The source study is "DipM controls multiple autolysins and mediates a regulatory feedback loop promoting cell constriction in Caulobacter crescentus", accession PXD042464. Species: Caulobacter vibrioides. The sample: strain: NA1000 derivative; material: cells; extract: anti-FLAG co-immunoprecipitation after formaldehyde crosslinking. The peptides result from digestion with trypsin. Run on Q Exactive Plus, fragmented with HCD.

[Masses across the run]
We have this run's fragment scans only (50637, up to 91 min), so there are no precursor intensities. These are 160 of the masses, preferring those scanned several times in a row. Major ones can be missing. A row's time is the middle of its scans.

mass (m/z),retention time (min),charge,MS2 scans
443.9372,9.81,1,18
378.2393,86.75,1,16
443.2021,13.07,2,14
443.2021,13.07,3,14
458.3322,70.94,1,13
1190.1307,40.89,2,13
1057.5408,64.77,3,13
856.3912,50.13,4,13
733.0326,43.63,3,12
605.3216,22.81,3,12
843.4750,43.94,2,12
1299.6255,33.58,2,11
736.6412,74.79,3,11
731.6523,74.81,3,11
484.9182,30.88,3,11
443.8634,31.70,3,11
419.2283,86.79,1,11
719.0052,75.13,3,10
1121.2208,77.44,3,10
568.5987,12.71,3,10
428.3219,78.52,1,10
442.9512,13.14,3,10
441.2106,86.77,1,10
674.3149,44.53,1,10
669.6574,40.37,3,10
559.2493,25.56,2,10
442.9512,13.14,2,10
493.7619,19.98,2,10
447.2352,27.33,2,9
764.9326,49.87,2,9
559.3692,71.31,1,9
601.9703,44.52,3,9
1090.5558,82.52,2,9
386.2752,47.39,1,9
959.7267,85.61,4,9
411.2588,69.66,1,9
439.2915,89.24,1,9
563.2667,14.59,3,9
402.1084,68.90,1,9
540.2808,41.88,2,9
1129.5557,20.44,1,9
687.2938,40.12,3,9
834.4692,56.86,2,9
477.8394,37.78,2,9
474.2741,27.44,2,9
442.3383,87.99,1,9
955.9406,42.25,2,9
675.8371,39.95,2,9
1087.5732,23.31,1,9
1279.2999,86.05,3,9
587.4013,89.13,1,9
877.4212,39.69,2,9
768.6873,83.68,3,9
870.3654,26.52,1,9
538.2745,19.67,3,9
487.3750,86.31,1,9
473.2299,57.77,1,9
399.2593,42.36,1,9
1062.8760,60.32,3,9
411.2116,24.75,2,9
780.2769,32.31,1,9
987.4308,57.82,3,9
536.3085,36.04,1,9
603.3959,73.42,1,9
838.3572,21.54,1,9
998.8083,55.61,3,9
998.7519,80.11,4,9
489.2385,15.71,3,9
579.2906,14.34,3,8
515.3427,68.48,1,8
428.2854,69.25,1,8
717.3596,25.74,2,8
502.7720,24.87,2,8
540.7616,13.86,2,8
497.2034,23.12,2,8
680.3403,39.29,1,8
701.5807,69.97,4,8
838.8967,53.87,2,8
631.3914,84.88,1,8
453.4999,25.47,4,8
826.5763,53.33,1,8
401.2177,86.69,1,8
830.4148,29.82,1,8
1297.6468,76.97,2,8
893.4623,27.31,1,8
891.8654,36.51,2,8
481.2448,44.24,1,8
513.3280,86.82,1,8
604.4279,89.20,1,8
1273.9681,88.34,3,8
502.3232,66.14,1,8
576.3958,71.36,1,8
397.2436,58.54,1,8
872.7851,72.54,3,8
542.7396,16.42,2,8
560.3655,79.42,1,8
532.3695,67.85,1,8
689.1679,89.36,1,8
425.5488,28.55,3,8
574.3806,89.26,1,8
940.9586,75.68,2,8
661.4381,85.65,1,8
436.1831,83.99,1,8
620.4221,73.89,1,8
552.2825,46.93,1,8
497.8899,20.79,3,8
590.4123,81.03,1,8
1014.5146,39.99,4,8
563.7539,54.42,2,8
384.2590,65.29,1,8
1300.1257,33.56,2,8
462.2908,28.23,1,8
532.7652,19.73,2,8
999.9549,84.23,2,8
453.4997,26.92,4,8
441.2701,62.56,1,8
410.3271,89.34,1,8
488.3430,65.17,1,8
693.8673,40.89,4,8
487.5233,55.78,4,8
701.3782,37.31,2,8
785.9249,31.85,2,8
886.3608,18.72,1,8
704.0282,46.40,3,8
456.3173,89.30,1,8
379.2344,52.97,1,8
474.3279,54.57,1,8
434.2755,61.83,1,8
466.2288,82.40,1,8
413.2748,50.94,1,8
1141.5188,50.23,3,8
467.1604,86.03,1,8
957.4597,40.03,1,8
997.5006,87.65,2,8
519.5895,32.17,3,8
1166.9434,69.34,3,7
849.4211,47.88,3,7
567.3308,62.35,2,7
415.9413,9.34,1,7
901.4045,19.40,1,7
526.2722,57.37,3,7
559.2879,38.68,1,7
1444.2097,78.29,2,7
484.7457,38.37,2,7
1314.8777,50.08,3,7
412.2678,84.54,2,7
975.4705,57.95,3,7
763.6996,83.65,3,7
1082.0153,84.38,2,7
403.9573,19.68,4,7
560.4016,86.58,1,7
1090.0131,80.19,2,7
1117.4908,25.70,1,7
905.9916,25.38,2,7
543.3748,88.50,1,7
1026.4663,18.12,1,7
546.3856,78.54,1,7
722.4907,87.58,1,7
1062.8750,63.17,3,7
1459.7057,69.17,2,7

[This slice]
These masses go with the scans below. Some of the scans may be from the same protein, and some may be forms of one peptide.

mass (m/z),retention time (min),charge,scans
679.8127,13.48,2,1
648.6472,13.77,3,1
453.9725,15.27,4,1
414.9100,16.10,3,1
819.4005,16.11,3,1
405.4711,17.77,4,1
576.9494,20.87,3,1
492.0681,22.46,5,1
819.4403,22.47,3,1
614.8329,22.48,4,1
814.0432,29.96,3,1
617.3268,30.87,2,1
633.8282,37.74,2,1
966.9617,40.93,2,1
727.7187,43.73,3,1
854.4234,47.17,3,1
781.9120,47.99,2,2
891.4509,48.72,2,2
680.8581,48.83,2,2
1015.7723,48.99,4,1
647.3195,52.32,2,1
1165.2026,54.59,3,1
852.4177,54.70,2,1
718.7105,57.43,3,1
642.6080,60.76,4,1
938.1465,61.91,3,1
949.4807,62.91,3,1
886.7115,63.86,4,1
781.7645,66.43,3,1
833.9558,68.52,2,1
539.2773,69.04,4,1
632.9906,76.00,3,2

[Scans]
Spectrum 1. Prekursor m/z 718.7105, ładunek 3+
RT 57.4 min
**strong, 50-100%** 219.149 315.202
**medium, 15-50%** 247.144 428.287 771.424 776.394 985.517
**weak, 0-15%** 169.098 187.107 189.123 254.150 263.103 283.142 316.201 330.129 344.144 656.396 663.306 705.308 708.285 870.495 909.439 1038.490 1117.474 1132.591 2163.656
Ion assignments: {"y(3) +PAK": 315.202, "y(4) +I": 428.287, "y(6) +LD": 656.396, "y(7) +D": 771.424, "y(8) +V": 870.495, "y(9) +D": 985.517, "y(10) +F": 1132.591, "b(2) +VF": 247.144, "b(8)": 909.439, "a(2)": 219.149, "int(PA)": 169.098, "int(FD)": 263.103, "int(DVD)": 330.129, "int(DLD)": 344.144}
Call: VFYGDKQALFDVDLDIPAK
Reliability: very strong
From: Phosphate import ATP-binding protein PstB (pstB, B8GYG4)

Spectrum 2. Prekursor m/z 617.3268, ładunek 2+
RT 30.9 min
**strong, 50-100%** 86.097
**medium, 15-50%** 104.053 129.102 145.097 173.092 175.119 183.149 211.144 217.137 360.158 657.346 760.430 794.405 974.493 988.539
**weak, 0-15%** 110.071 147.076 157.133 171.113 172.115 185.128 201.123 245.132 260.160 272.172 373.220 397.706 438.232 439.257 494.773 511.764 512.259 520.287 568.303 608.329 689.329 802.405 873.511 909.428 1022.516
Ion assignments: {"y(2) +GA": 147.076, "y(3) +L": 260.160, "b(2) +TA": 173.092, "b(10)": 974.493, "b(6)-H2O": 568.303, "a(2)": 145.097, "precursor-H2O(2+)": 608.329, "Imm-L/I": 86.097}
Call: TALDKGGPYALGA
Reliability: strong
From: glutathione transferase (CCNA_03185, A0A0H3CBN5)

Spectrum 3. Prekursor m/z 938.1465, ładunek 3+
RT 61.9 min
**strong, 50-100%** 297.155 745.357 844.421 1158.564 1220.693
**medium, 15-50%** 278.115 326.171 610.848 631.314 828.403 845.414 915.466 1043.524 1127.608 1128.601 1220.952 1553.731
Ion assignments: {"y(7)": 631.314, "y(8) +N": 745.357, "y(9) +V": 844.421, "y(10) +A": 915.466, "y(11) +Q": 1043.524, "y(12) +D": 1158.564, "b(2) +YN": 278.115, "b(7)": 845.414, "int(PAQ)": 297.155, "int(PDI)": 326.171}
Call: YNPDIEITVITPAQVDQAVNGGAGVDR
Reliability: strong
From: Glycosyltransferase (CCNA_00466, A0A0H3C5G9)

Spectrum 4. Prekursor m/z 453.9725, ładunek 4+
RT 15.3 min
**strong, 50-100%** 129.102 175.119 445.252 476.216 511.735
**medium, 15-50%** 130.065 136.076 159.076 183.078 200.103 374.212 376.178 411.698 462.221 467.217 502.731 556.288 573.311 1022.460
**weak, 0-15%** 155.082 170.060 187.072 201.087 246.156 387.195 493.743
Ion assignments: {"y(1) +R": 175.119, "y(2) +A": 246.156, "y(3) +Q": 374.212, "y(4) +A": 445.252, "y(5) +Q": 573.311, "b(6)(2+)": 376.178, "b(7)(2+) +A": 411.698, "b(8)(2+) +E": 476.216, "b(9) +A": 1022.460, "b(9)(2+)": 511.735, "y(5)-NH3": 556.288, "b(8)-H2O(2+)": 467.217, "b(9)-H2O(2+)": 502.731, "int(AE-H2O)": 183.078, "int(AQ)": 200.103, "int(AE)": 201.087}
Call: QRHAEEAEAFAQAQAR
Reliability: very strong
From: Methyl-accepting chemotaxis protein (CCNA_02364, A0A0H3CBW6)

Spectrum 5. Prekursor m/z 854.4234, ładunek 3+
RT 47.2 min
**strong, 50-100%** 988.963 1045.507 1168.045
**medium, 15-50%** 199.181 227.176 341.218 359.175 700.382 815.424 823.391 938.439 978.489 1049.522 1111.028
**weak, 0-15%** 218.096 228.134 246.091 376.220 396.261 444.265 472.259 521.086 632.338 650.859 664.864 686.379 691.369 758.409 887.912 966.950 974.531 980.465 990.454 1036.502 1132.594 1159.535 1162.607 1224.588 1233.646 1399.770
Ion assignments: {"y(5)": 632.338, "y(13)(2+)": 823.391, "y(14)(2+) +E": 887.912, "y(15)(2+) +T": 938.439, "y(16)(2+) +T": 988.963, "y(17)(2+) +L": 1045.507, "y(18)(2+) +M": 1111.028, "y(19)(2+) +N": 1168.045, "y(20)(2+) +L": 1224.588, "b(2) +IL": 227.176, "b(3) +N": 341.218, "b(4) +M": 472.259, "y(17)-H2O(2+)": 1036.502, "y(19)-NH3(2+)": 1159.535, "a(2)": 199.181, "a(4)": 444.265, "int(NM-CO)": 218.096, "int(LN)": 228.134, "int(NM)": 246.091, "int(LNM)": 359.175}
Call: ILNMLTTETYTAYREETVQER
Reliability: strong
From: Holdfast attachment protein (hfaE, A0A0H3C9U6)
Likely also present: LGDKGDKLFTGPVAIAYGPDAVSAAK, 3+, precursor 854.46. Ions: y(4) 376.220, y(8) 758.409, y(9) 815.424, b(9) 974.531, y(10) 978.489, y(11) 1049.522, b(11) 1132.594, y(12) 1162.607, y(13) 1233.646

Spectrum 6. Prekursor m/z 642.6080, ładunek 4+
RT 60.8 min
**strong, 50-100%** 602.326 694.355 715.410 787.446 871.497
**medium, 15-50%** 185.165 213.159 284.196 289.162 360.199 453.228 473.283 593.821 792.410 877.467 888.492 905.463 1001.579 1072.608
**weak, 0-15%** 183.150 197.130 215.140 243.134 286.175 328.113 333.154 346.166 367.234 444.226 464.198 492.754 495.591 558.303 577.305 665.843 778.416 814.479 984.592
Ion assignments: {"y(3) +GGR": 289.162, "y(4) +A": 360.199, "y(5) +I": 473.283, "y(6) +E": 602.326, "y(7) +L": 715.410, "y(8) +V": 814.479, "y(9) +G": 871.497, "y(10) +L": 984.592, "b(6)(2+)": 346.166, "b(8) +LT": 905.463, "b(8)(2+)": 453.228, "b(10)(2+) +PL": 558.303, "b(11)(2+) +A": 593.821, "b(13)(2+) +SG": 665.843, "b(13)(3+)": 444.226, "b(14)(2+) +G": 694.355, "b(15)(3+) +P": 495.591, "b(16)(2+) +V": 792.410, "b(18)(2+) +LG": 877.467, "b(9)-H2O(2+)": 492.754, "int(VL-CO)": 185.165, "int(PV)": 197.130, "int(VL)": 213.159, "int(LT)": 215.140, "int(LE)": 243.134, "int(GPVL)": 367.234}
Call: NARPHDLTPLASGGPVLGVLEIAGGR
Reliability: very strong
From: DUF192 domain-containing protein (CCNA_01452, A0A0H3C7Z0)

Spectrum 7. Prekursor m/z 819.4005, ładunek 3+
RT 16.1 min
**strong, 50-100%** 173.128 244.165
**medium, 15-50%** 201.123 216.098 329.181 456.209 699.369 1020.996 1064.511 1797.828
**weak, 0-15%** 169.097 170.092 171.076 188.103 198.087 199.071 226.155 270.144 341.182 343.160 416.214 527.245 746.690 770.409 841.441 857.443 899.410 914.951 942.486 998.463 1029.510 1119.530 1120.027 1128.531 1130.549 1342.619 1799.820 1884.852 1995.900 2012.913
Ion assignments: {"y(2) +PK": 244.165, "y(7)": 699.369, "y(8) +A": 770.409, "y(9) +A": 841.441, "y(10) +T": 942.486, "y(11) +S": 1029.510, "y(12) +T": 1130.549, "y(18)(2+)": 857.443, "y(19)(2+) +D": 914.951, "y(21)(2+) +PD": 1020.996, "y(22)(2+) +S": 1064.511, "y(23)(2+) +Q": 1128.531, "b(2) +TV": 201.123, "b(3) +Q": 329.181, "b(4) +S": 416.214, "y(2)-H2O": 226.155, "y(3)-H2O": 341.182, "y(23)-H2O(2+)": 1119.530, "y(23)-NH3(2+)": 1120.027, "a(2)": 173.128, "int(AP)": 169.097, "int(QS-CO)": 188.103, "int(QS-H2O)": 198.087, "int(QS)": 216.098, "int(PAT)": 270.144, "int(PATAD)": 456.209}
Call: TVQSPDDSTRAPATSTAAPATADPK
Reliability: very strong
From: Phosphate import ATP-binding protein PstB (pstB, B8GYG4)

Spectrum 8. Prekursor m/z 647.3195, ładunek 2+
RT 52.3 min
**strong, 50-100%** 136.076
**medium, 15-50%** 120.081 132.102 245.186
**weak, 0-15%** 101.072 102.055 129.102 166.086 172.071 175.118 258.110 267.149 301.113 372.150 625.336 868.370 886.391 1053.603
Ion assignments: {"y(1) +L": 132.102, "y(2) +I": 245.186, "b(2) +NG": 172.071, "b(3) +E": 301.113, "b(4) +A": 372.150, "b(9)": 886.391, "int(GEA)": 258.110, "Imm-Q": 101.072, "Imm-E": 102.055, "Imm-Y": 136.076}
Call: NGEALDGTQYIL
Reliability: very strong
From: Large ribosomal subunit protein bL9 (rplI, B8GVN4)

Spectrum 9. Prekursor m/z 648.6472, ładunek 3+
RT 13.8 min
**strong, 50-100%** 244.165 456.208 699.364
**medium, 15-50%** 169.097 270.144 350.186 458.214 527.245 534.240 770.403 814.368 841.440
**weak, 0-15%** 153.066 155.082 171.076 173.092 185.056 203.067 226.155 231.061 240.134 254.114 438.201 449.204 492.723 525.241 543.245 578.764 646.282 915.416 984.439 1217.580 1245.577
Compared with scan 7, the neutral mass is about 512.26 Da lighter. Recurring here: scan 7's y(2), y(7), y(8) and y(9).
Ion assignments: {"y(2) +PK": 244.165, "y(7)": 699.364, "y(7)(2+)": 350.186, "y(8) +A": 770.403, "y(9) +A": 841.440, "b(2) +DD": 231.061, "b(6)": 646.282, "b(8) +PA": 814.368, "b(9) +T": 915.416, "b(9)(2+)": 458.214, "b(13)": 1245.577, "y(2)-H2O": 226.155, "b(9)-H2O(2+)": 449.204, "b(10)-H2O": 984.439, "b(10)-H2O(2+)": 492.723, "b(11)-H2O(2+)": 543.245, "b(12)-H2O(2+)": 578.764, "a(2)": 203.067, "a(13)": 1217.580, "int(AT-H2O)": 155.082, "int(AP)": 169.097, "int(AT)": 173.092, "int(APA)": 240.134, "int(PAT)": 270.144, "int(PATAD)": 456.208}
Call: DDSTRAPATSTAAPATADPK
Reliability: strong
From: Phosphate import ATP-binding protein PstB (pstB, B8GYG4)

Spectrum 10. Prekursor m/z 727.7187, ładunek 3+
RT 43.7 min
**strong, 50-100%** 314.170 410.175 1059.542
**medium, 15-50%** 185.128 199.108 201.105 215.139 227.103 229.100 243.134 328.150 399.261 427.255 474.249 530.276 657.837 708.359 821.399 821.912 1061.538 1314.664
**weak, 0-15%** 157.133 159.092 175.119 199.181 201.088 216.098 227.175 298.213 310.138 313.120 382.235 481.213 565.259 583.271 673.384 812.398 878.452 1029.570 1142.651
Ion assignments: {"y(1) +R": 175.119, "y(4) +PAM": 474.249, "y(6) +AK": 673.384, "y(10)": 1059.542, "y(10)(2+)": 530.276, "y(13) +PSA": 1314.664, "y(13)(2+)": 657.837, "y(14)(2+) +T": 708.359, "b(2) +LE": 243.134, "b(3) +A": 314.170, "b(4) +I": 427.255, "y(16)-H2O(2+)": 812.398, "a(2)": 215.139, "a(4)": 399.261, "int(AI-CO)": 157.133, "int(AI)": 185.128, "int(TP)": 199.108, "int(IL-CO)": 199.181, "int(EA)": 201.088, "int(PE)": 227.103, "int(IL)": 227.175, "int(AIL)": 298.213, "int(PET-H2O)": 310.138, "int(PET)": 328.150, "int(PETPSA)": 583.271}
Call: LEAILPETPSAPASMAKPAMR
Reliability: very strong
From: Lysozyme (spmX, A0A0H3C9Y4)

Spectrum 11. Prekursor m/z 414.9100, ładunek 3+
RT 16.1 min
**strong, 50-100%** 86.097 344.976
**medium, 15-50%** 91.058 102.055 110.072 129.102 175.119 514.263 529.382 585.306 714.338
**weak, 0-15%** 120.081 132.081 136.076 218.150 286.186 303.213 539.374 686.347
Ion assignments: {"y(1) +R": 175.119, "y(2) +K": 303.213, "y(4) +IL": 529.382, "b(4)": 514.263, "b(5) +A": 585.306, "b(6) +E": 714.338, "y(2)-NH3": 286.186, "a(6)": 686.347, "Imm-L/I": 86.097, "Imm-E": 102.055}
Call: IRDEAEILKR
Reliability: very strong
From: histidine kinase (CCNA_01352, A0A0H3C728)

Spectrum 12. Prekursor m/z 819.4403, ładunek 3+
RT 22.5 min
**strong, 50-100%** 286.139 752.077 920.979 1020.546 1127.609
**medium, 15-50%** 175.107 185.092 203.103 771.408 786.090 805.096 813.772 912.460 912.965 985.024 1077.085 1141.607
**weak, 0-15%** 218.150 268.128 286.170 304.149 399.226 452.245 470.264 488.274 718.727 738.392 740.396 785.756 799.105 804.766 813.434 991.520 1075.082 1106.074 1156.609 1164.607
Ion assignments: {"y(2) +AK": 218.150, "y(17)(2+)": 920.979, "y(18)(2+) +K": 985.024, "y(19)(2+) +A": 1020.546, "y(20)(2+) +L": 1077.085, "y(21)(2+) +T": 1127.609, "y(21)(3+)": 752.077, "y(22)(3+) +T": 785.756, "b(2) +TT": 203.103, "b(3) +T": 304.149, "b(5) +LA": 488.274, "y(17)-NH3(2+)": 912.460, "b(2)-H2O": 185.092, "b(3)-H2O": 286.139, "b(4)-H2O": 399.226, "b(5)-H2O": 470.264, "a(2)": 175.107, "precursor-H2O(3+)": 813.434, "precursor-NH3(3+)": 813.772, "y(22)(3+) isotope": 786.090, "y(17)-NH3(2+) isotope": 912.965}
Call: TTTLAKPAIRPARPEFSSGPC(cam)AK
Reliability: strong
From: phosphoserine transaminase (CCNA_03323, A0A0H3CCZ2)

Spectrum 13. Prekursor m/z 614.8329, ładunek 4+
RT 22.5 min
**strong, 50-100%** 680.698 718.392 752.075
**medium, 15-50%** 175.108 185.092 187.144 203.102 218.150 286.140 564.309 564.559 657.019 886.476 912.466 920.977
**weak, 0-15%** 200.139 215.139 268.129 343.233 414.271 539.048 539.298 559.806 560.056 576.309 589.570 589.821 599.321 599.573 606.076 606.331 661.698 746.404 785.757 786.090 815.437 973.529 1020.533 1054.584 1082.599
Same neutral mass as scan 12, in a different charge state and at about the same time. Recurring here: scan 12's b(2), y(2), y(17)(2+), y(21)(3+) and y(22)(3+).
Ion assignments: {"y(2) +AK": 218.150, "y(17)(2+)": 920.977, "y(18)(3+) +K": 657.019, "y(19)(3+) +A": 680.698, "y(20)(3+) +L": 718.392, "y(20)(4+)": 539.048, "y(21)(3+) +T": 752.075, "y(21)(4+)": 564.309, "y(22)(3+) +T": 785.757, "y(22)(4+)": 589.570, "b(2) +TT": 203.102, "y(2)-H2O": 200.139, "y(17)-NH3(2+)": 912.466, "b(2)-H2O": 185.092, "b(3)-H2O": 286.140, "a(2)": 175.108, "int(TL-CO)": 187.144, "int(TL)": 215.139, "int(TLAK)": 414.271, "y(20)(4+) isotope": 539.298, "y(21)(4+) isotope": 564.559, "y(22)(4+) isotope": 589.821, "y(22)(3+) isotope": 786.090}
Call: TTTLAKPAIRPARPEFSSGPC(cam)AK
Reliability: strong
From: phosphoserine transaminase (CCNA_03323, A0A0H3CCZ2)

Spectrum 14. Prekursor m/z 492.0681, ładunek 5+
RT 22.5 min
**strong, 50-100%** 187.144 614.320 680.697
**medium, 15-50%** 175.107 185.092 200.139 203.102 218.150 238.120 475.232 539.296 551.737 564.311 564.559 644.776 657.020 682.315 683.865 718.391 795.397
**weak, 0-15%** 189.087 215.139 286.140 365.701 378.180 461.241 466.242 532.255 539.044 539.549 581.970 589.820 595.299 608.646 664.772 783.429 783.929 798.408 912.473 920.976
Same neutral mass as scan 13, in a different charge state and at about the same time. Recurring here: scan 13's b(2), y(2), y(17)(2+), y(18)(3+), y(19)(3+) and y(20)(3+).
Ion assignments: {"y(2) +AK": 218.150, "y(3) +C(cam)": 378.180, "y(4) +P": 475.232, "y(4)(2+)": 238.120, "y(5) +G": 532.255, "y(16)(3+)": 581.970, "y(17)(2+) +P": 920.976, "y(17)(3+)": 614.320, "y(18)(3+) +K": 657.020, "y(19)(3+) +A": 680.697, "y(20)(3+) +L": 718.391, "b(2) +TT": 203.102, "y(2)-H2O": 200.139, "b(2)-H2O": 185.092, "b(3)-H2O": 286.140, "a(2)": 175.107, "int(TL-CO)": 187.144, "int(TL)": 215.139}
Call: TTTLAKPAIRPARPEFSSGPC(cam)AK
Reliability: strong
From: phosphoserine transaminase (CCNA_03323, A0A0H3CCZ2)

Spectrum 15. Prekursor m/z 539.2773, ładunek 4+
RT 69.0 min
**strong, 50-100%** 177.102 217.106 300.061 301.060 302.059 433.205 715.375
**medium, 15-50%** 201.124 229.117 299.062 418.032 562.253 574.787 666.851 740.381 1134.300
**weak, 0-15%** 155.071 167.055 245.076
Ion assignments: {"y(6)": 715.375, "y(10)(2+)": 574.787, "y(12)(2+) +AL": 666.851, "y(13)(2+) +F": 740.381, "b(5)": 562.253, "a(2)": 177.102}
Call: GFEDLLFALSSMKPADREK
Reliability: strong
From: Glycosyltransferase (CCNA_00466, A0A0H3C5G9)

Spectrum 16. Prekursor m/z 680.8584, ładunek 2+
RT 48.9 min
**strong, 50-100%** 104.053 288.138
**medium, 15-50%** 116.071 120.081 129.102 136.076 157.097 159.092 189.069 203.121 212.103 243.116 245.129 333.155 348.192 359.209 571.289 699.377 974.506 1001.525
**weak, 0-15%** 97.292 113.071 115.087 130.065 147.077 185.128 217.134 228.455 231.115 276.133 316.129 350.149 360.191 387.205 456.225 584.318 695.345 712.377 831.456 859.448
Ion assignments: {"y(1) +P": 116.071, "y(3) +PF": 360.191, "y(5) +PN": 571.289, "y(6) +K": 699.377, "y(8) +FQ": 974.506, "b(2) +VG": 157.097, "b(3) +M": 288.138, "b(4) +V": 387.205, "b(9)": 1001.525, "y(2)-H2O": 245.129, "y(4)-H2O": 456.225, "a(2)": 129.102, "a(4)": 359.209, "int(GM)": 189.069, "int(MV-CO)": 203.121, "int(PN)": 212.103, "int(MV)": 231.115, "int(FQ)": 276.133, "Imm-M": 104.053, "Imm-F": 120.081}
Call: VGMVFQKPNPFP
Reliability: very strong
From: Phosphate import ATP-binding protein PstB (pstB, B8GYG4)

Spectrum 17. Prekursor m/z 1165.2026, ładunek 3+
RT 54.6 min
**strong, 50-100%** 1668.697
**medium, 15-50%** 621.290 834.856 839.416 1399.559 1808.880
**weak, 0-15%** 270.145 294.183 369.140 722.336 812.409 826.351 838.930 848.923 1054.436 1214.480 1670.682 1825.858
Ion assignments: {"y(2) +FK": 294.183, "y(5) +PDD": 621.290, "y(6) +T": 722.336, "y(9) +ATC(cam)": 1054.436, "y(10) +C(cam)": 1214.480, "y(12) +GQ": 1399.559, "y(15) +PAT": 1668.697, "y(15)(2+)": 834.856, "b(15)(2+)": 812.409, "b(17) +AM": 1825.858, "y(15)-NH3(2+)": 826.351, "b(4)-NH3": 369.140, "b(16)-H2O(2+)": 838.930, "b(16)-NH3(2+)": 839.416, "b(17)-NH3": 1808.880, "int(PAT)": 270.145}
Call: QGEAVLLDHTIQGFNAMPATGQC(cam)ATC(cam)TPDDFK
Reliability: strong
From: Cytochrome c5 (CCNA_01276, A0A0H3C914)

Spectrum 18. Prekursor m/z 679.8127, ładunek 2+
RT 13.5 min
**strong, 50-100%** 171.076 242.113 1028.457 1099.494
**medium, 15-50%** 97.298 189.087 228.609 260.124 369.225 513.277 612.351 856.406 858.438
Ion assignments: {"y(3) +PPR": 369.225, "y(5) +GS": 513.277, "y(6) +V": 612.351, "y(8) +ED": 856.406, "y(10) +GD": 1028.457, "y(11) +A": 1099.494, "b(2) +TS": 189.087, "b(3) +A": 260.124, "b(2)-H2O": 171.076, "b(3)-H2O": 242.113}
Call: TSAAGDEDVGSPPR
Reliability: very strong
From: Uncharacterized protein YifB (chlI, A0A0H3C2V3)

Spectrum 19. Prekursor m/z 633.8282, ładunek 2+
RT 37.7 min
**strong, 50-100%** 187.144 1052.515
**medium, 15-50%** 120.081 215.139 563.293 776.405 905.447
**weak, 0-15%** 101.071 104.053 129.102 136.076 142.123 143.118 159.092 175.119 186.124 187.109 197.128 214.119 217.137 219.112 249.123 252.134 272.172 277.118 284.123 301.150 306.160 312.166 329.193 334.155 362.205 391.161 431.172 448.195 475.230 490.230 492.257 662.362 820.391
Ion assignments: {"y(1) +R": 175.119, "y(2) +P": 272.172, "y(3) +G": 329.193, "y(4) +Y": 492.257, "y(5) +A": 563.293, "y(6) +V": 662.362, "y(7) +N": 776.405, "y(8) +E": 905.447, "y(9) +F": 1052.515, "b(2) +TI": 215.139, "b(3) +F": 362.205, "y(3)-NH3": 312.166, "y(4)-NH3": 475.230, "b(2)-H2O": 197.128, "a(2)": 187.144, "int(NV-CO)": 186.124, "int(NV)": 214.119, "int(FE-CO)": 249.123, "int(FE)": 277.118, "int(FEN)": 391.161, "int(FENV)": 490.230, "Imm-F": 120.081, "Imm-Y": 136.076}
Call: TIFENVAYGPR
Reliability: very strong
From: Phosphate import ATP-binding protein PstB (pstB, B8GYG4)

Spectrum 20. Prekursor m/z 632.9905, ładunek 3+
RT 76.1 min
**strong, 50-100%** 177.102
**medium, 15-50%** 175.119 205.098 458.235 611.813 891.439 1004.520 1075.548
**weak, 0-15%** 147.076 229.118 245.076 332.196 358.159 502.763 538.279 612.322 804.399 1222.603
Against scan 15, this peptide measures about 257.13 Da lighter. Moved by the same mass, divided by the ion's charge: scan 15's y(6) to 458.235 (y(4) here), y(12)(2+) to 538.279 (y(10)(2+) here), y(13)(2+) to 611.813 (y(11)(2+) here).
Ion assignments: {"y(1) +R": 175.119, "y(4) +PAD": 458.235, "y(7) +SMK": 804.399, "y(8) +S": 891.439, "y(9) +L": 1004.520, "y(9)(2+)": 502.763, "y(10) +A": 1075.548, "y(10)(2+)": 538.279, "y(11) +F": 1222.603, "y(11)(2+)": 611.813, "b(2) +GF": 205.098, "a(2)": 177.102, "int(DL)": 229.118, "int(ED)": 245.076, "int(LFA)": 332.196, "int(EDL)": 358.159}
Call: GFEDLLFALSSMKPADR
Reliability: very strong
From: Glycosyltransferase (CCNA_00466, A0A0H3C5G9)

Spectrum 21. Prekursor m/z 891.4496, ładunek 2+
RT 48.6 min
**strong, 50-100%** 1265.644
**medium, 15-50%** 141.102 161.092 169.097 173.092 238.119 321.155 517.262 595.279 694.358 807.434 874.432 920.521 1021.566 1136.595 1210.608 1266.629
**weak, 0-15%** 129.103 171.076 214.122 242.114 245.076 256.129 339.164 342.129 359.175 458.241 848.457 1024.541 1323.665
Ion assignments: {"y(2) +AA": 161.092, "y(6)": 517.262, "b(6)": 595.279, "b(7) +V": 694.358, "b(8) +L": 807.434, "b(9) +L": 920.521, "b(10) +T": 1021.566, "b(11) +D": 1136.595, "b(12) +E": 1265.644, "int(PA-CO)": 141.102, "int(PA)": 169.097, "int(TA)": 173.092, "int(PAS-H2O)": 238.119, "int(DE)": 245.076, "int(PAS)": 256.129, "int(DEP)": 342.129}
Call: SADAIHVLLTDEPASTAA
Reliability: strong
From: Nitrogen regulatory IIA protein (CCNA_03710, A0A0H3CDT8)

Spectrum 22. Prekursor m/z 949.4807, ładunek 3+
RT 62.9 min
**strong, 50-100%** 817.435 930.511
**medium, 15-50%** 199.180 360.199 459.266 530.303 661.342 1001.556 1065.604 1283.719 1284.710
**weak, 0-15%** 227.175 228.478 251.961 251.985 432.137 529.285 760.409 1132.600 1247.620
Ion assignments: {"y(3) +ANR": 360.199, "y(4) +V": 459.266, "y(5) +A": 530.303, "y(6) +M": 661.342, "y(7) +V": 760.409, "y(8) +G": 817.435, "y(9) +L": 930.511, "y(10) +A": 1001.556, "y(11) +M": 1132.600, "y(12) +D": 1247.620, "b(2) +LL": 227.175, "b(11)": 1065.604, "b(13) +FA": 1283.719, "a(2)": 199.180, "int(SNDD)": 432.137}
Call: LLGGADRPTAIFASNDDMALGVMAVANR
Reliability: strong
From: LacI-family transcriptional regulator (CCNA_02132, A0A0H3C9V7)

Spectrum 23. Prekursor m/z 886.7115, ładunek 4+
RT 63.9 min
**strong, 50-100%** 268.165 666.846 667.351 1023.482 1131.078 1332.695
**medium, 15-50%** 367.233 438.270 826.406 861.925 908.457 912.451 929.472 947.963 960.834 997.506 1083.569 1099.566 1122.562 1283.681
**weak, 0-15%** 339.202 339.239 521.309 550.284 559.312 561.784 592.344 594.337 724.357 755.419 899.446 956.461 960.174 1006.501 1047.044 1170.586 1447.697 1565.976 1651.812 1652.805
Ion assignments: {"y(5)": 594.337, "y(8) +QGE": 908.457, "y(9) +D": 1023.482, "y(10) +V": 1122.562, "y(10)(2+)": 561.784, "y(12) +PL": 1332.695, "y(12)(2+)": 666.846, "y(13) +D": 1447.697, "y(13)(2+)": 724.357, "y(15) +GF": 1651.812, "y(15)(2+)": 826.406, "y(16)(2+) +A": 861.925, "y(17)(2+) +T": 912.451, "y(18)(2+) +A": 947.963, "y(19)(2+) +V": 997.506, "y(20)(2+) +V": 1047.044, "y(22)(2+) +PA": 1131.078, "b(11)": 1099.566, "b(11)(2+)": 550.284, "b(13) +LA": 1283.681, "int(PAV)": 268.165, "int(GLAP)": 339.202, "int(PAVV)": 367.233, "int(PAVVA)": 438.270, "y(12)(2+) isotope": 667.351, "y(15) isotope": 1652.805}
Call: LSPDKTADLTGLAPAVVATAGFDPLVDQGEGYAKR
Reliability: strong
From: Acetyl esterase (CCNA_00810, A0A0H3C6L6)

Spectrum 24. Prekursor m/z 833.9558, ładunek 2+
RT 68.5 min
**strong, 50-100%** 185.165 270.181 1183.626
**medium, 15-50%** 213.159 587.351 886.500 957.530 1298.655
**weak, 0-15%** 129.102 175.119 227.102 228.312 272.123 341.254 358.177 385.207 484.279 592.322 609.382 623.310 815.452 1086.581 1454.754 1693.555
Ion assignments: {"y(1) +R": 175.119, "y(5)": 587.351, "y(7) +LD": 815.452, "y(8) +A": 886.500, "y(9) +A": 957.530, "y(10) +E": 1086.581, "y(11) +P": 1183.626, "y(11)(2+)": 592.322, "y(12) +D": 1298.655, "y(14) +GV": 1454.754, "b(2) +VL": 213.159, "b(3) +G": 270.181, "b(5) +VD": 484.279, "a(2)": 185.165, "int(PE)": 227.102, "int(GVD)": 272.123, "int(LGVD)": 385.207}
Call: VLGVDPEAALDGLIER
Reliability: very strong
From: Nitrogen regulatory IIA protein (CCNA_03710, A0A0H3CDT8)

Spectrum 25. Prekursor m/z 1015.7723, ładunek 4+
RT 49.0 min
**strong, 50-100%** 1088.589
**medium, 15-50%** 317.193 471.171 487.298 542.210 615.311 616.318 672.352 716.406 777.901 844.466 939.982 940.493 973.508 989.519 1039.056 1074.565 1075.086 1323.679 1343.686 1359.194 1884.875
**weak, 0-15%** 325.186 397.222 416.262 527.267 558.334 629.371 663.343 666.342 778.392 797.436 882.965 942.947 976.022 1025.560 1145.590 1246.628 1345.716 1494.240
Ion assignments: {"y(3) +AAR": 317.193, "y(4) +V": 416.262, "y(5) +A": 487.298, "y(6) +A": 558.334, "y(7) +A": 629.371, "y(8) +S": 716.406, "y(9) +Q": 844.466, "y(10) +E": 973.508, "y(11) +T": 1074.565, "y(12) +A": 1145.590, "y(13) +T": 1246.628, "y(14) +P": 1343.686, "y(14)(2+)": 672.352, "y(19)": 1884.875, "y(19)(2+)": 942.947, "b(14)(2+)": 777.901, "b(16)(2+) +PL": 882.965, "b(17)(2+) +N": 939.982, "b(18)(2+) +V": 989.519, "b(19)(2+) +V": 1039.056, "b(20)(2+) +V": 1088.589, "b(24)(2+)": 1323.679, "b(25)(2+) +A": 1359.194, "y(13)-NH3(2+)": 615.311, "y(14)-H2O(2+)": 663.343, "int(PLN)": 325.186, "int(PEED)": 471.171, "int(PEEDA)": 542.210}
Call: TEGDRVIAQREEGLPLNVVVPEEDAPTATEQSAAAVAAR
Reliability: very strong
From: Lysozyme (spmX, A0A0H3C9Y4)

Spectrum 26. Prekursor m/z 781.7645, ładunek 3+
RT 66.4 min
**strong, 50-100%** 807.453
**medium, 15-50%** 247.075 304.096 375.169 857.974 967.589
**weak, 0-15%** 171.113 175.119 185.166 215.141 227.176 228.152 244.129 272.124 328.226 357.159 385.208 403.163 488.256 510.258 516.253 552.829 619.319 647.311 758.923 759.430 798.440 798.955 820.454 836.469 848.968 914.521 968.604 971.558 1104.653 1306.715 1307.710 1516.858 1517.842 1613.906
Ion assignments: {"y(1) +R": 175.119, "y(9)": 967.589, "y(10) +H": 1104.653, "y(10)(2+)": 552.829, "y(12) +SD": 1306.715, "y(14) +PL": 1516.858, "y(14)(2+)": 758.923, "y(15) +P": 1613.906, "y(15)(2+)": 807.453, "y(16)(2+) +T": 857.974, "y(17)(2+) +L": 914.521, "b(2) +MD": 247.075, "b(3) +G": 304.096, "b(4) +V": 403.163, "b(5) +I": 516.253, "y(15)-H2O(2+)": 798.440, "y(16)-H2O(2+)": 848.968, "a(4)": 375.169, "a(5)": 488.256, "int(LT)": 215.141, "int(IL)": 227.176, "int(DGV)": 272.124, "int(ILT)": 328.226, "int(DGVI)": 385.208, "int(PPLSD)": 510.258, "int(PPLSDH)": 647.311, "y(14)(2+) isotope": 759.430}
Call: MDGVILTPPLSDHPVVLAALER
Reliability: very strong
From: LacI-family transcriptional regulator (CCNA_02132, A0A0H3C9V7)

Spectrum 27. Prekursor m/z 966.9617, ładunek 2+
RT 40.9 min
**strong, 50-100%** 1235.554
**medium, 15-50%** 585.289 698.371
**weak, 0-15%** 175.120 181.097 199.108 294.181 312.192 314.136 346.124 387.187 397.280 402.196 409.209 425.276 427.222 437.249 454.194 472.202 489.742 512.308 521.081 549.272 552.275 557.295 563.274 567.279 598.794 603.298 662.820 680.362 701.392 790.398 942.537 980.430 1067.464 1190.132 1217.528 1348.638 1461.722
Ion assignments: {"y(1) +R": 175.120, "y(3) +YV": 437.249, "y(4) +D": 552.275, "y(8)": 980.430, "y(9) +S": 1067.464, "y(11) +PA": 1235.554, "y(12) +I": 1348.638, "y(13) +L": 1461.722, "b(5)": 472.202, "b(6) +L": 585.289, "b(7) +I": 698.371, "b(5)-H2O": 454.194, "b(6)-H2O": 567.279, "b(7)-H2O": 680.362, "a(6)": 557.295, "int(PT-H2O)": 181.097, "int(PT)": 199.108, "int(PTL-H2O)": 294.181, "int(PTL)": 312.192, "int(DPT)": 314.136, "int(PTLI)": 425.276, "int(DPTL)": 427.222}
Call: SADPTLIPASPSEDDYVR
Reliability: strong
From: Pyridoxine/pyridoxamine 5'-phosphate oxidase (pdxH, B8H292)

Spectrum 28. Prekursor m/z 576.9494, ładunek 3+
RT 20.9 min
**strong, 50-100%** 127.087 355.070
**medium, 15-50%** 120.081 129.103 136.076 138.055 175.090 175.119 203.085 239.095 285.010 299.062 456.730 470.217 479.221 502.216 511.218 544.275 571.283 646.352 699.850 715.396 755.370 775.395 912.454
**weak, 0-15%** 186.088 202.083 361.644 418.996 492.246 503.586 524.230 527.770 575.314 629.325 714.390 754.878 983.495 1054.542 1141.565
Ion assignments: {"y(1) +R": 175.119, "y(5)": 575.314, "y(6) +A": 646.352, "y(7) +E": 775.395, "y(8) +H": 912.454, "y(8)(2+)": 456.730, "y(9) +A": 983.495, "y(9)(2+)": 492.246, "y(10)(2+) +A": 527.770, "y(11) +S": 1141.565, "y(11)(2+)": 571.283, "y(14)(2+) +GSI": 699.850, "b(2) +AM": 203.085, "y(6)-NH3": 629.325, "y(15)-H2O(2+)": 754.878, "y(15)-NH3(2+)": 755.370, "a(2)": 175.090, "int(QG)": 186.088}
Call: AMQGSISAAHEAGLTER
Reliability: very strong
From: Methyl-accepting chemotaxis protein (CCNA_02364, A0A0H3CBW6)

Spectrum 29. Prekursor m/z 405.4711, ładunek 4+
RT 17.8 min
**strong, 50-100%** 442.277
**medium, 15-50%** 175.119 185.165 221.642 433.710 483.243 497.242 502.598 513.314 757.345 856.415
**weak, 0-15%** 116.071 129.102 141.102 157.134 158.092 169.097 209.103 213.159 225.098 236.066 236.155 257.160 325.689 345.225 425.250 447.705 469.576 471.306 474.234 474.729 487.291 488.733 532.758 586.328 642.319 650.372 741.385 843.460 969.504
Ion assignments: {"y(1) +R": 175.119, "y(3) +AV": 345.225, "y(4) +P": 442.277, "y(4)(2+)": 221.642, "y(5) +A": 513.314, "y(5)(2+)": 257.160, "y(6) +H": 650.372, "y(6)(2+)": 325.689, "y(12)(3+)": 469.576, "y(13)(3+) +V": 502.598, "b(2) +IV": 213.159, "b(8)": 969.504, "y(1)-NH3": 158.092, "y(4)-NH3": 425.250, "a(2)": 185.165, "int(AP-CO)": 141.102, "int(AP)": 169.097, "int(HA)": 209.103}
Call: IVDRELQDHAPAVR
Reliability: very strong
From: DNA-binding transcriptional regulator NtrC (ntrC, A0A0H3C8A1)

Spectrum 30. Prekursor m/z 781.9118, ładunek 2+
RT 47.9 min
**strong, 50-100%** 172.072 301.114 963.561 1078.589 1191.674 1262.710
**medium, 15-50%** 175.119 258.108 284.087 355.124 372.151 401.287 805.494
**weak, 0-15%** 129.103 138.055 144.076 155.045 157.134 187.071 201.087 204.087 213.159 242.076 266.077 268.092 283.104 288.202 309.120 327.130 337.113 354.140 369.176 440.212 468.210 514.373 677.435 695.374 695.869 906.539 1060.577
Compared with scan 8, this peptide measures about 269.18 Da heavier. The peaks in common include that scan's b(2), b(3) and b(4). Shifted by that mass: that scan's y(1) to 401.287 (y(3) here), y(2) to 514.373 (y(4) here).
Ion assignments: {"y(1) +R": 175.119, "y(2) +I": 288.202, "y(3) +L": 401.287, "y(4) +I": 514.373, "y(5) +Y": 677.435, "y(6) +Q": 805.494, "y(7) +T": 906.539, "y(8) +G": 963.561, "y(9) +D": 1078.589, "y(10) +L": 1191.674, "y(11) +A": 1262.710, "b(2) +NG": 172.072, "b(3) +E": 301.114, "b(4) +A": 372.151, "y(9)-H2O": 1060.577, "b(2)-NH3": 155.045, "b(3)-H2O": 283.104, "b(3)-NH3": 284.087, "b(4)-H2O": 354.140, "b(4)-NH3": 355.124, "b(5)-NH3": 468.210, "a(2)": 144.076, "int(GE)": 187.071, "int(EA)": 201.087, "int(GEA)": 258.108}
Call: NGEALDGTQYILIR
Reliability: very strong
From: Large ribosomal subunit protein bL9 (rplI, B8GVN4)

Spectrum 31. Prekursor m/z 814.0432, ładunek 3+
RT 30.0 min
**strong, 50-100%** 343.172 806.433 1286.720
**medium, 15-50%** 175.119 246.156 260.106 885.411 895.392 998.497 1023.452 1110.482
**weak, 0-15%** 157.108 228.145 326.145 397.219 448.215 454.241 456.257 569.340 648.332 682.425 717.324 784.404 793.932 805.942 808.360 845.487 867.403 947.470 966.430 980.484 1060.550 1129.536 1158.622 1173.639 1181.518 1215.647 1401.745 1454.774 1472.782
Ion assignments: -
Call: none found
Seems to contain ions of: RADILLYGQQGPAAR, 2+, precursor 814.95. Ions: y(1) 175.119, b(2) 228.145, y(2) 246.156, b(3) 343.172, b(4) 456.257, b(5) 569.340, b(6) 682.425, y(8) 784.404, b(7) 845.487, y(9) 947.470, y(10) 1060.550, b(10) 1158.622, y(11) 1173.639, b(11) 1215.647, y(12) 1286.720, y(13) 1401.745, b(14) 1454.774, y(14) 1472.782

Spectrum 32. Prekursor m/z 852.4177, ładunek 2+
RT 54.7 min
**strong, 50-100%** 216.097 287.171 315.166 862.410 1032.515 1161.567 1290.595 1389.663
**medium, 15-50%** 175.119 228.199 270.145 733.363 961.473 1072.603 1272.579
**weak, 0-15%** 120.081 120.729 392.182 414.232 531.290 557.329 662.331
Ion assignments: {"y(1) +R": 175.119, "y(5)": 531.290, "y(6) +M": 662.331, "y(7) +A": 733.363, "y(8) +E": 862.410, "y(9) +V": 961.473, "y(10) +A": 1032.515, "y(11) +E": 1161.567, "y(12) +E": 1290.595, "y(13) +V": 1389.663, "b(3) +SGA": 216.097, "b(4) +V": 315.166, "b(5) +V": 414.232, "y(12)-H2O": 1272.579, "a(4)": 287.171}
Call: SGAVVEEAVEAMGGIER
Reliability: very strong
From: Methyl-accepting chemotaxis protein (CCNA_02364, A0A0H3CBW6)

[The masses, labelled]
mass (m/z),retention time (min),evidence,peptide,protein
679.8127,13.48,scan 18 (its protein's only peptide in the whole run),TSAAGDEDVGSPPR,chlI (rests on one peptide)
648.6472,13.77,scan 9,DDSTRAPATSTAAPATADPK,pstB
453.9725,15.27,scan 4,QRHAEEAEAFAQAQAR,Methyl-accepting chemotaxis protein (A0A0H3CBW6)
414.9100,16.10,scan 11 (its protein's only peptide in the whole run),IRDEAEILKR,histidine kinase (A0A0H3C728) (rests on one peptide)
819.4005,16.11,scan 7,TVQSPDDSTRAPATSTAAPATADPK,pstB
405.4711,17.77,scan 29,IVDRELQDHAPAVR,ntrC
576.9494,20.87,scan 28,AMQGSISAAHEAGLTER,Methyl-accepting chemotaxis protein (A0A0H3CBW6)
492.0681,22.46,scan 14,TTTLAKPAIRPARPEFSSGPC(cam)AK,phosphoserine transaminase (A0A0H3CCZ2)
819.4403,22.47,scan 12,TTTLAKPAIRPARPEFSSGPC(cam)AK,phosphoserine transaminase (A0A0H3CCZ2)
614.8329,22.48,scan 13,TTTLAKPAIRPARPEFSSGPC(cam)AK,phosphoserine transaminase (A0A0H3CCZ2)
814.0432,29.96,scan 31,unknown,-
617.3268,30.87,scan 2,TALDKGGPYALGA,glutathione transferase (A0A0H3CBN5)
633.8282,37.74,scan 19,TIFENVAYGPR,pstB
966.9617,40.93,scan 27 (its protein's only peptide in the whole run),SADPTLIPASPSEDDYVR,pdxH (rests on one peptide)
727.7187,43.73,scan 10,LEAILPETPSAPASMAKPAMR,spmX
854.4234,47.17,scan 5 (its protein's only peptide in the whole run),ILNMLTTETYTAYREETVQER,hfaE (rests on one peptide)
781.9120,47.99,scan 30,NGEALDGTQYILIR,rplI
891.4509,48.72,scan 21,SADAIHVLLTDEPASTAA,Nitrogen regulatory IIA protein (A0A0H3CDT8)
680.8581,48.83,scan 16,VGMVFQKPNPFP,pstB
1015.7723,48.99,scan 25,TEGDRVIAQREEGLPLNVVVPEEDAPTATEQSAAAVAAR,spmX
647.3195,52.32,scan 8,NGEALDGTQYIL,rplI
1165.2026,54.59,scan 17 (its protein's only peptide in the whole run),QGEAVLLDHTIQGFNAMPATGQC(cam)ATC(cam)TPDDFK,Cytochrome c5 (A0A0H3C914) (rests on one peptide)
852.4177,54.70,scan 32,SGAVVEEAVEAMGGIER,Methyl-accepting chemotaxis protein (A0A0H3CBW6)
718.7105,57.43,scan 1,VFYGDKQALFDVDLDIPAK,pstB
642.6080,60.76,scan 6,NARPHDLTPLASGGPVLGVLEIAGGR,DUF192 domain-containing protein (A0A0H3C7Z0)
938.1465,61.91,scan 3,YNPDIEITVITPAQVDQAVNGGAGVDR,Glycosyltransferase (A0A0H3C5G9)
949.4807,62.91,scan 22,LLGGADRPTAIFASNDDMALGVMAVANR,LacI-family transcriptional regulator (A0A0H3C9V7)
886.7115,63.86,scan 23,LSPDKTADLTGLAPAVVATAGFDPLVDQGEGYAKR,Acetyl esterase (A0A0H3C6L6)
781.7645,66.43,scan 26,MDGVILTPPLSDHPVVLAALER,LacI-family transcriptional regulator (A0A0H3C9V7)
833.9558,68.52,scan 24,VLGVDPEAALDGLIER,Nitrogen regulatory IIA protein (A0A0H3CDT8)
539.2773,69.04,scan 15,GFEDLLFALSSMKPADREK,Glycosyltransferase (A0A0H3C5G9)
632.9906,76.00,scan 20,GFEDLLFALSSMKPADR,Glycosyltransferase (A0A0H3C5G9)

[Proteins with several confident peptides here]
- Scans 1, 7, 9, 16 and 19: 5 peptides of Phosphate import ATP-binding protein PstB (pstB, B8GYG4). These scans cover residues 2-26, 34-52, 109-120 and 122-132 of its 274 residues.
- Scans 3, 15 and 20: 3 peptides of Glycosyltransferase (CCNA_00466, A0A0H3C5G9). These scans cover residues 31-57 and 245-263 of its 414 residues.
- Scans 4, 28 and 32: 3 peptides of Methyl-accepting chemotaxis protein (CCNA_02364, A0A0H3CBW6). These scans cover residues 72-88, 413-428 and 549-565 of its 781 residues.
- Scans 8 and 30: 2 peptides of Large ribosomal subunit protein bL9 (rplI, B8GVN4). These scans cover residues 68-81 of its 194 residues.
- Scans 10 and 25: 2 peptides of Lysozyme (spmX, A0A0H3C9Y4). These scans cover residues 187-246 of its 431 residues.
- Scans 21 and 24: 2 peptides of Nitrogen regulatory IIA protein (CCNA_03710, A0A0H3CDT8). These scans cover residues 61-76 and 163-180 of its 180 residues.
- Scans 22 and 26: 2 peptides of LacI-family transcriptional regulator (CCNA_02132, A0A0H3C9V7). These scans cover residues 119-140 and 235-262 of its 339 residues.